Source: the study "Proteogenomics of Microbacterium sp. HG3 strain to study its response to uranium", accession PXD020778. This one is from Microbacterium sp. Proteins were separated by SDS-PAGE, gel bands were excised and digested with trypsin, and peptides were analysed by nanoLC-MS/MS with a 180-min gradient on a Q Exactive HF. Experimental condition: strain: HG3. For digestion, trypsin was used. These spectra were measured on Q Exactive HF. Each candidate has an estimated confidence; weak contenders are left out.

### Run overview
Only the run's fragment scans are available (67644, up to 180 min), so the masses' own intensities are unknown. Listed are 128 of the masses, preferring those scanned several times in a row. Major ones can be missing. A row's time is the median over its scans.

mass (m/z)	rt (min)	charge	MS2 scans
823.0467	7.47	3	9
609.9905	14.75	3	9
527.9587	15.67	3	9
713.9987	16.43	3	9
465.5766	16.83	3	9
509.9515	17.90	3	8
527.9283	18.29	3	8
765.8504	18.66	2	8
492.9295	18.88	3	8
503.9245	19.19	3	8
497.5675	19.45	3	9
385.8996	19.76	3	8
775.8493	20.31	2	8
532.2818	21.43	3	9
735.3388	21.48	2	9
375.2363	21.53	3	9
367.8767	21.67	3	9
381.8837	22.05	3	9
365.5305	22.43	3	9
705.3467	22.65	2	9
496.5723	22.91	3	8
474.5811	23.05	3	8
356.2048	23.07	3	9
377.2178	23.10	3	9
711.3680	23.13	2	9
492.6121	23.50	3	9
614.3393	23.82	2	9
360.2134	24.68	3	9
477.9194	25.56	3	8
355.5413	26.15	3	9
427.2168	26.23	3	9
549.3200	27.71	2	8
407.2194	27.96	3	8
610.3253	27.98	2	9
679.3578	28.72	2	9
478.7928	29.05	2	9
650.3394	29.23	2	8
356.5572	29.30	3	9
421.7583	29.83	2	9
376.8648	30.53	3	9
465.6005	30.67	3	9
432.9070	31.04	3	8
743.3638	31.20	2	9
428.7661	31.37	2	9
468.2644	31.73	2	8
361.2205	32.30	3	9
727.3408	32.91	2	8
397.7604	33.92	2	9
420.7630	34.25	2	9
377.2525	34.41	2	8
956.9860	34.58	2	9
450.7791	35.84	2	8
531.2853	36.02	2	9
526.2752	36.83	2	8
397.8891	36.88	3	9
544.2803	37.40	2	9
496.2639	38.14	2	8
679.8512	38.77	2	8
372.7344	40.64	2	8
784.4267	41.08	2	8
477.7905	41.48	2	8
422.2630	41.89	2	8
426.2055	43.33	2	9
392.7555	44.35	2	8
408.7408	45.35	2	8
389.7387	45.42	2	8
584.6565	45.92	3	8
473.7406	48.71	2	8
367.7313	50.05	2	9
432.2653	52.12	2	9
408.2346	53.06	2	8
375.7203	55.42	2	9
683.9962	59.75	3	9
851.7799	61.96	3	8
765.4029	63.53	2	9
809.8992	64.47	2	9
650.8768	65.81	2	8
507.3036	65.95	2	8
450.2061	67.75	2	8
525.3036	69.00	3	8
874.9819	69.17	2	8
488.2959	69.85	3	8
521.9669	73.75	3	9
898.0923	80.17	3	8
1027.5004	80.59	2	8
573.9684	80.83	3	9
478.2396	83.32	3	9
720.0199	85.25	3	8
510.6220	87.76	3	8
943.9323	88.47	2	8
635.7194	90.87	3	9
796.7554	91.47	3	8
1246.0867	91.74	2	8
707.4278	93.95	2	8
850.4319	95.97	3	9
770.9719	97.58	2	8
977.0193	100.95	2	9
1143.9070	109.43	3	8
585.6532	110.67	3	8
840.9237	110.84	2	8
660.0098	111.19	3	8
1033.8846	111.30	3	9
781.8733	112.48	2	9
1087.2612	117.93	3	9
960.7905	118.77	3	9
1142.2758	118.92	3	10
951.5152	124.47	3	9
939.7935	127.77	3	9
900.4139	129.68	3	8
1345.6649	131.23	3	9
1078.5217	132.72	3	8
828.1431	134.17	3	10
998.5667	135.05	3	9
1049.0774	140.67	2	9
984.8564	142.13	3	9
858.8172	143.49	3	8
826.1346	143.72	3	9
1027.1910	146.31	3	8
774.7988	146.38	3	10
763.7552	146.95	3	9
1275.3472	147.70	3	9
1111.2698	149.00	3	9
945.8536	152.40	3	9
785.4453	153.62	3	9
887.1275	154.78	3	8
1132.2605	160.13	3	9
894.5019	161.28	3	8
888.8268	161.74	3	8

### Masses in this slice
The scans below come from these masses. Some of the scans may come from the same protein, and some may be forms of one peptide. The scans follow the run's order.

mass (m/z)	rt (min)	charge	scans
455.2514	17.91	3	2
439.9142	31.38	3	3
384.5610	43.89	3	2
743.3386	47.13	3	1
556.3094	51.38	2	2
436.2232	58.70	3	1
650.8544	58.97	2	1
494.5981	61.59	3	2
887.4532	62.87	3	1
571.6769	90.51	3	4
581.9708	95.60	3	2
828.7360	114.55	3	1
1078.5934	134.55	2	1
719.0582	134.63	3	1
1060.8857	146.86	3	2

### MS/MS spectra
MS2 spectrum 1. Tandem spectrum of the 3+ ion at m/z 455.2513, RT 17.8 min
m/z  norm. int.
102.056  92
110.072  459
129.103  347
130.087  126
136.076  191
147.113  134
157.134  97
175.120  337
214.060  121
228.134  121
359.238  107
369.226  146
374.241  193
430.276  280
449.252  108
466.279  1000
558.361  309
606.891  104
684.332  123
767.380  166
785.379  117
Ions assigned: a1 at 102.06, y1 at 175.12, y3 at 369.23, prec-H2O^3 at 449.25, y4 at 466.28, b6 at 684.33, b7-H2O at 767.38, b7 at 785.38
Peptide: ERVPSDTLPPPR [90%]
From: HRDC domain-containing protein (PWF71_07785, A0AAJ5VE20, Microbacterium maritypicum)

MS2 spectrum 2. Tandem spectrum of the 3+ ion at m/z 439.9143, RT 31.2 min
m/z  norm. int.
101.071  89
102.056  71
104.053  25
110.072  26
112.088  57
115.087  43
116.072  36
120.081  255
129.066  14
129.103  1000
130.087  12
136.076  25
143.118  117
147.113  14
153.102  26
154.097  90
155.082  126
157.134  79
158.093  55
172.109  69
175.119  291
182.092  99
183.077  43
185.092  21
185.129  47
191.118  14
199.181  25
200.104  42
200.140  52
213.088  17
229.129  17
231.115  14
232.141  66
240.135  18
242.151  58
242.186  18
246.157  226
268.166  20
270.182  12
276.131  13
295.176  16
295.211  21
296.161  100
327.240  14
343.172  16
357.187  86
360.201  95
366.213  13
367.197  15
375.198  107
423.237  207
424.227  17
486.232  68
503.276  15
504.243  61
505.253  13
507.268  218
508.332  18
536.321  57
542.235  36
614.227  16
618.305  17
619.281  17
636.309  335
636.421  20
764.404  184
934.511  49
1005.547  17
Ions assigned: a1 at 101.07, E immonium at 102.06, R-NH3 immonium at 112.09, F immonium at 120.08, internal AG at 129.07, internal AL-CO at 157.13, y1-NH3 at 158.09, a2 at 172.11, y1 at 175.12, b2-H2O at 182.09, b2-NH3 at 183.08, internal AL at 185.13, b2 at 200.10, y2 at 232.14, internal LAG at 242.15, internal IK at 242.19, b3-H2O at 295.18, b3-NH3 at 296.16, y3-NH3 at 343.17, y3 at 360.20, b4-H2O at 366.21, b4-NH3 at 367.20, b5-H2O at 423.24, y9^2 at 503.28, y4 at 507.27, b6-H2O at 536.32, y5-H2O at 618.31, y5-NH3 at 619.28, y5 at 636.31, y6 at 764.40, y8 at 934.51, y9 at 1005.55
Peptide: QALAGIKEFQGR [99%]
From: HRDC domain-containing protein (PWF71_07785, A0AAJ5VE20, Microbacterium maritypicum)

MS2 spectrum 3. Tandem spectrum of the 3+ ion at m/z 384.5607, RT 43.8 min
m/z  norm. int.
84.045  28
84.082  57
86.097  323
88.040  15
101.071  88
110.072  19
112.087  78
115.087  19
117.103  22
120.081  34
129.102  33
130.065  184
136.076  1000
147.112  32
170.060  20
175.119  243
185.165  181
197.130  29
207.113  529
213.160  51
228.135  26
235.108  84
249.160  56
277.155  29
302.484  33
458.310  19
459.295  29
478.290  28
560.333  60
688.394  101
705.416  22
Ions assigned: Q-NH3 immonium at 84.05, L/I immonium at 86.10, Q immonium at 101.07, R-NH3 immonium at 112.09, F immonium at 120.08, Y immonium at 136.08, y1 at 175.12, internal LV-CO at 185.17, a2 at 207.11, internal LV at 213.16, internal VQ at 228.14, b2 at 235.11, internal YL-CO at 249.16, internal YL at 277.16, y3 at 478.29, y4-NH3 at 560.33, y5-NH3 at 688.39, y5 at 705.42
Peptide: AYLVQVFRR [98%]
From: HRDC domain-containing protein (PWF71_07785, A0AAJ5VE20, Microbacterium maritypicum)

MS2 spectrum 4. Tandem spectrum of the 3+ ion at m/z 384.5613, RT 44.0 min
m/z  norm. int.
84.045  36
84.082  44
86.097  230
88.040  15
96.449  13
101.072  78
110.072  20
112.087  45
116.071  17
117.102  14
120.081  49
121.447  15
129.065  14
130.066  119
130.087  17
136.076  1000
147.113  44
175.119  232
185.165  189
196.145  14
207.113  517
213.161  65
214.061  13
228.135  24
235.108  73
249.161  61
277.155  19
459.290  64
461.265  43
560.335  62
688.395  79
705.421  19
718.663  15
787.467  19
The same precursor as scan 3 and at about the same time. Shared peaks include that scan's b2, y1 and y5.
Ions assigned: Q-NH3 immonium at 84.05, L/I immonium at 86.10, Q immonium at 101.07, R-NH3 immonium at 112.09, F immonium at 120.08, Y immonium at 136.08, y1 at 175.12, internal LV-CO at 185.17, a2 at 207.11, internal LV at 213.16, internal VQ at 228.14, b2 at 235.11, internal YL-CO at 249.16, internal YL at 277.16, y7^2 at 459.29, y3-NH3 at 461.27, y4-NH3 at 560.34, y5-NH3 at 688.40, y5 at 705.42, y6-NH3 at 787.47
Peptide: AYLVQVFRR [90%]
From: HRDC domain-containing protein (PWF71_07785, A0AAJ5VE20, Microbacterium maritypicum)

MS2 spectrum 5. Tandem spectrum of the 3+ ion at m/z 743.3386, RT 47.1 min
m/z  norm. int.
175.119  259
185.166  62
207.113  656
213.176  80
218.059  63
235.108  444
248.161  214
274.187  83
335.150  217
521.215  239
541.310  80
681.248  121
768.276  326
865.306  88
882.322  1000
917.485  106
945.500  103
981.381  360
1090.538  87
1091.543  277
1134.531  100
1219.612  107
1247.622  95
Ions assigned: y1 at 175.12, a2 at 207.11, internal GC[Carbamidomethyl] at 218.06, b2 at 235.11, y2 at 335.15, y4 at 521.22, y5 at 681.25, y6 at 768.28, y7 at 882.32, b9 at 917.49, y8 at 981.38, b11 at 1134.53, b12 at 1247.62
Peptide: YAVGDRVGVGC[Carbamidomethyl]LVNSC[Carbamidomethyl]GEC[Carbamidomethyl]R [99%]

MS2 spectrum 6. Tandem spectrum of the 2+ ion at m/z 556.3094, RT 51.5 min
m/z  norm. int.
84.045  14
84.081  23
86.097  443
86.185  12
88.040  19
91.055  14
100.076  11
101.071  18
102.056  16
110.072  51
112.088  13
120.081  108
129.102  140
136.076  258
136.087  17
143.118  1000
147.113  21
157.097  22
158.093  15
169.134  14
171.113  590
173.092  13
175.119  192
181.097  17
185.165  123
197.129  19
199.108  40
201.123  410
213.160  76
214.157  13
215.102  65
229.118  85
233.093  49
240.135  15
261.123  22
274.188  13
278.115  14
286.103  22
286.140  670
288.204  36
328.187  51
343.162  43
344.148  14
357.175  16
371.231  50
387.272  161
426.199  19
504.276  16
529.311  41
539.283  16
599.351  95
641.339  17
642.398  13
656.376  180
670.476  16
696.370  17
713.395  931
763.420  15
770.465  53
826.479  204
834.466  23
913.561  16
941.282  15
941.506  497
Ions assigned: L/I immonium at 86.10, D immonium at 88.04, R-NH3 immonium at 112.09, a2 at 143.12, y1-NH3 at 158.09, b2 at 171.11, y1 at 175.12, internal VL-CO at 185.17, internal DI-CO at 201.12, internal VL at 213.16, internal VD at 215.10, internal DI at 229.12, b3 at 286.14, y2 at 288.20, internal VDI at 328.19, internal DIGG at 343.16, y3 at 387.27, y5 at 599.35, y6 at 656.38, y7-NH3 at 696.37, y7 at 713.40, y8 at 826.48, y9 at 941.51
Peptide: AVDIGGPDVLR [99%]
From: SDR family oxidoreductase (F6W70_10895, A0AAD3X0M5, Microbacterium maritypicum)

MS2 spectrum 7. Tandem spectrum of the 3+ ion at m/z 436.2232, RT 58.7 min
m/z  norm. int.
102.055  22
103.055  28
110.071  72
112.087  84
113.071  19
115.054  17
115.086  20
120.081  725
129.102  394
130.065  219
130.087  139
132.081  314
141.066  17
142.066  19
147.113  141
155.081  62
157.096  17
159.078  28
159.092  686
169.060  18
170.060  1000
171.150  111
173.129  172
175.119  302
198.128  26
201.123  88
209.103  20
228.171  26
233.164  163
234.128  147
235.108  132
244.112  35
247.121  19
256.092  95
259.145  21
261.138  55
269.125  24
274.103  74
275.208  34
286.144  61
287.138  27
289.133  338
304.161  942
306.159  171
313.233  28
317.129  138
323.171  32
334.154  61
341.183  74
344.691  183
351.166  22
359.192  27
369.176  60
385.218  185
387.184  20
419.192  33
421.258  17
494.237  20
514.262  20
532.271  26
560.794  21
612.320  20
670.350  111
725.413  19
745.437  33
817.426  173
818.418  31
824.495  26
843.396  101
Ions assigned: E immonium at 102.06, R-NH3 immonium at 112.09, F immonium at 120.08, W immonium at 159.09, y1 at 175.12, y2-NH3 at 287.14, y2 at 304.16, a2 at 306.16, b2 at 334.15, y5^2 at 344.69, internal DIR at 385.22, y3 at 419.19, internal IRDE at 514.26, y9^2 at 560.79, y5-H2O at 670.35, y7-NH3 at 843.40
Peptide: WFIGDIRDER [95%]

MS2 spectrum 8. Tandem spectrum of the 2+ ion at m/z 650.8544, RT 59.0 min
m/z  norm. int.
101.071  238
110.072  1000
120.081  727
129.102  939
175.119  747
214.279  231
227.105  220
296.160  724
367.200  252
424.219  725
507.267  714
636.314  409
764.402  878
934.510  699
Relative to scan 2, the neutral mass is about 17.03 Da lighter. Shared peaks include that scan's y1, y4, y5, y6 and y8.
Ions assigned: Q immonium at 101.07, F immonium at 120.08, y1 at 175.12, b3 at 296.16, b4 at 367.20, b5 at 424.22, y4 at 507.27, y5 at 636.31, y6 at 764.40, y8 at 934.51
Peptide: [Gln->pyro-Glu]-QALAGIKEFQGR [99%]
From: HRDC domain-containing protein (PWF71_07785, A0AAJ5VE20, Microbacterium maritypicum)

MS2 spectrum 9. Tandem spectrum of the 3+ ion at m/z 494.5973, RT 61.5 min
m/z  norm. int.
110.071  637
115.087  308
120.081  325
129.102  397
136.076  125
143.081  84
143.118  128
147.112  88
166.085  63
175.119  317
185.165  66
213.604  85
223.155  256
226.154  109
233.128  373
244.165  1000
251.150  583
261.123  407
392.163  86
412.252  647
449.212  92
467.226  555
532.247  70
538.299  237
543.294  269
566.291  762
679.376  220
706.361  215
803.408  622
Ions assigned: H immonium at 110.07, y1-H2O at 129.10, Y immonium at 136.08, y1 at 147.11, a2 at 223.16, y2-H2O at 226.15, internal PY-CO at 233.13, y2 at 244.17, b2 at 251.15, internal PY at 261.12, internal PYM at 392.16, y4 at 412.25, b4-H2O at 449.21, b4 at 467.23, a5 at 538.30, y5 at 543.29, b5 at 566.29, b6 at 679.38, y6 at 706.36, y7 at 803.41
Peptide: HLTDVLPYMPAPK [99%]
From: SDR family oxidoreductase (F6W70_10895, A0AAD3X0M5, Microbacterium maritypicum)

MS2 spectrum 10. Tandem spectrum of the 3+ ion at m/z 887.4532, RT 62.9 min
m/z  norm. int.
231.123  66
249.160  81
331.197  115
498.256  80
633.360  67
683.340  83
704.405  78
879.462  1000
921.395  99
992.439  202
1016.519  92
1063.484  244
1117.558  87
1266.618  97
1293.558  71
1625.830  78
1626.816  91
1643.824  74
Ions assigned: y5 at 683.34, y7 at 879.46, y8 at 1016.52, y9 at 1117.56, b11 at 1266.62, b14-H2O at 1625.83, b14-NH3 at 1626.82, b14 at 1643.82
Peptide: GLPEDLLRQDEYLTHPVFHSHR picked at isotope +1 [60%]

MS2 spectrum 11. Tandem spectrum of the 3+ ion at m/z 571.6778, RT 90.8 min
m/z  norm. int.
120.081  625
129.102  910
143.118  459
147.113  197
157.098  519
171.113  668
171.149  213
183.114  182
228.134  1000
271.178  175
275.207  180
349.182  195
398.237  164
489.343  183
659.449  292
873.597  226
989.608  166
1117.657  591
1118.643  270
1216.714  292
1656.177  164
Ions assigned: a2 at 129.10, internal GL-CO at 143.12, y1 at 147.11, b2 at 157.10, internal GL at 171.11, internal GLG at 228.13, y2 at 275.21, b5 at 398.24, y4 at 489.34, y6 at 659.45, y10 at 1117.66, y11 at 1216.71
Peptide: VGLGAVVEDTLGITLKK [99%]
From: HRDC domain-containing protein (PWF71_07785, A0AAJ5VE20, Microbacterium maritypicum)

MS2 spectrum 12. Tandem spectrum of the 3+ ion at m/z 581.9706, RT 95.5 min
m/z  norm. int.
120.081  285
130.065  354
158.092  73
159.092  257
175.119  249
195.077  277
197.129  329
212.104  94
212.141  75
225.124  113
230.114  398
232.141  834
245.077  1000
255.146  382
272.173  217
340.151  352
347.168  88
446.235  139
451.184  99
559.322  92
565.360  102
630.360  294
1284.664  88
Ions assigned: y1-NH3 at 158.09, W immonium at 159.09, y1 at 175.12, b2-H2O at 212.10, b2 at 230.11, y2 at 232.14, y3 at 347.17, y4 at 446.24, y5 at 559.32, y6 at 630.36
Peptide: TQLDRWWQAIVDGR [99%]
From: HRDC domain-containing protein (PWF71_07785, A0AAJ5VE20, Microbacterium maritypicum)

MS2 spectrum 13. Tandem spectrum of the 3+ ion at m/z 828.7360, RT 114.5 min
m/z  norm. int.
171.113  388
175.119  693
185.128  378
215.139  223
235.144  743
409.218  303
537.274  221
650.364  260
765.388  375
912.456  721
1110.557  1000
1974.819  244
Ions assigned: y1 at 175.12, internal LT at 215.14, a2 at 235.14, y3 at 409.22, y4 at 537.27, y5 at 650.36, y6 at 765.39, y7 at 912.46, y9 at 1110.56
Peptide: VYDNPWGVLTNNPTFDIQSFR picked at isotope +1 [30%]; VYDNPWGVLTNN[Deamidated]PTFDIQSFR [25%]; VYDN[Deamidated]PWGVLTNNPTFDIQSFR [20%]; VYDNPWGVLTN[Deamidated]NPTFDIQSFR [20%]

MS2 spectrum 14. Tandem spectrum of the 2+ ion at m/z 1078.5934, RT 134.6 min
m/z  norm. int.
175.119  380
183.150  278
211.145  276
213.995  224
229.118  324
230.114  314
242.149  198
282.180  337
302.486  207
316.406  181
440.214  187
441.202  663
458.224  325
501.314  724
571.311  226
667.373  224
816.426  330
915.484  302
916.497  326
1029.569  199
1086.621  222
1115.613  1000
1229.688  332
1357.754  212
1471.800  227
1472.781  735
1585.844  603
Ions assigned: y1 at 175.12, internal ID at 229.12, b2 at 230.11, b4-H2O at 440.21, b4-NH3 at 441.20, b4 at 458.22, y5 at 501.31, b5 at 571.31, b6-NH3 at 667.37, y8 at 816.43, y9 at 915.48, y11 at 1115.61, y13 at 1357.75, y14 at 1472.78, y15 at 1585.84
Peptide: QTIDLLDQ[Deamidated]LSIVAEDAALAR [70%]; QTIDLLDQLSIVAEDAALAR picked at isotope +1 [20%]

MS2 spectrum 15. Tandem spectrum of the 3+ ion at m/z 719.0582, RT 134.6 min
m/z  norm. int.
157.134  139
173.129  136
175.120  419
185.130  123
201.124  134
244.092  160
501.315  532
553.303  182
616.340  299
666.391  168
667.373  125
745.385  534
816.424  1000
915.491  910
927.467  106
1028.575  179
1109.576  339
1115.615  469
Ions assigned: internal AL-CO at 157.13, internal LS-CO at 173.13, y1 at 175.12, internal AL at 185.13, internal LS at 201.12, internal DQ at 244.09, y5 at 501.32, b5-H2O at 553.30, y6 at 616.34, b6-NH3 at 667.37, y7 at 745.39, y8 at 816.42, y9 at 915.49, y10 at 1028.58, b10-H2O at 1109.58, y11 at 1115.62
Peptide: QTIDLLDQLSIVAEDAALAR [90%]

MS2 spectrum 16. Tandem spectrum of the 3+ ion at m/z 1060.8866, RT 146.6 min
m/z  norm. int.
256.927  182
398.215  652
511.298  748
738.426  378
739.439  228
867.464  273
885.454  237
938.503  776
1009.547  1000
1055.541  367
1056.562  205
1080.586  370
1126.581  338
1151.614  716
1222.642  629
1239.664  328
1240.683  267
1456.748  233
Ions assigned: y4 at 398.22, y5 at 511.30, y8 at 738.43, y9 at 867.46, b8 at 885.45, y10 at 938.50, y11 at 1009.55, b10 at 1055.54, y12 at 1080.59, b11 at 1126.58, y13 at 1151.61, y14 at 1222.64, b12 at 1239.66, y16 at 1456.75
Peptide: TLTGFEHVAVALADGLESFAAAAAEGAVLGGHK [90%]

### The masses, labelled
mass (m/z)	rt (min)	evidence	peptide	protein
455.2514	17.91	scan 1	ERVPSDTLPPPR	HRDC domain-containing protein (A0AAJ5VE20)
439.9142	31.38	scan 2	QALAGIKEFQGR	HRDC domain-containing protein (A0AAJ5VE20)
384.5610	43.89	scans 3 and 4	AYLVQVFRR	HRDC domain-containing protein (A0AAJ5VE20)
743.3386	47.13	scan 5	YAVGDRVGVGC[Carbamidomethyl]LVNSC[Carbamidomethyl]GEC[Carbamidomethyl]R	-
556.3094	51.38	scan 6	AVDIGGPDVLR	SDR family oxidoreductase (A0AAD3X0M5)
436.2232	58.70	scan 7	WFIGDIRDER	-
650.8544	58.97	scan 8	[Gln->pyro-Glu]-QALAGIKEFQGR	HRDC domain-containing protein (A0AAJ5VE20)
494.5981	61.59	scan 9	HLTDVLPYMPAPK	SDR family oxidoreductase (A0AAD3X0M5)
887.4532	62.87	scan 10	GLPEDLLRQDEYLTHPVFHSHR picked at isotope +1 (uncertain)	-
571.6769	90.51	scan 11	VGLGAVVEDTLGITLKK	HRDC domain-containing protein (A0AAJ5VE20)
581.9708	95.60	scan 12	TQLDRWWQAIVDGR	HRDC domain-containing protein (A0AAJ5VE20)
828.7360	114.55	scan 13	VYDNPWGVLTNNPTFDIQSFR picked at isotope +1 (uncertain)	-
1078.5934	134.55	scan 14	QTIDLLDQ[Deamidated]LSIVAEDAALAR (uncertain)	-
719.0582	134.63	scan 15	QTIDLLDQLSIVAEDAALAR	-
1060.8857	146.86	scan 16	TLTGFEHVAVALADGLESFAAAAAEGAVLGGHK	-

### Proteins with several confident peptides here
- Scans 1, 2, 3, 4, 8, 11 and 12: 5 peptides of HRDC domain-containing protein (PWF71_07785, A0AAJ5VE20, Microbacterium maritypicum). These scans cover residues 43-51, 115-131, 255-266, 270-283 and 291-302 of its 397 residues.
- Scans 6 and 9: 2 peptides of SDR family oxidoreductase (F6W70_10895, A0AAD3X0M5, Microbacterium maritypicum). These scans cover residues 184-196 and 227-237 of its 514 residues.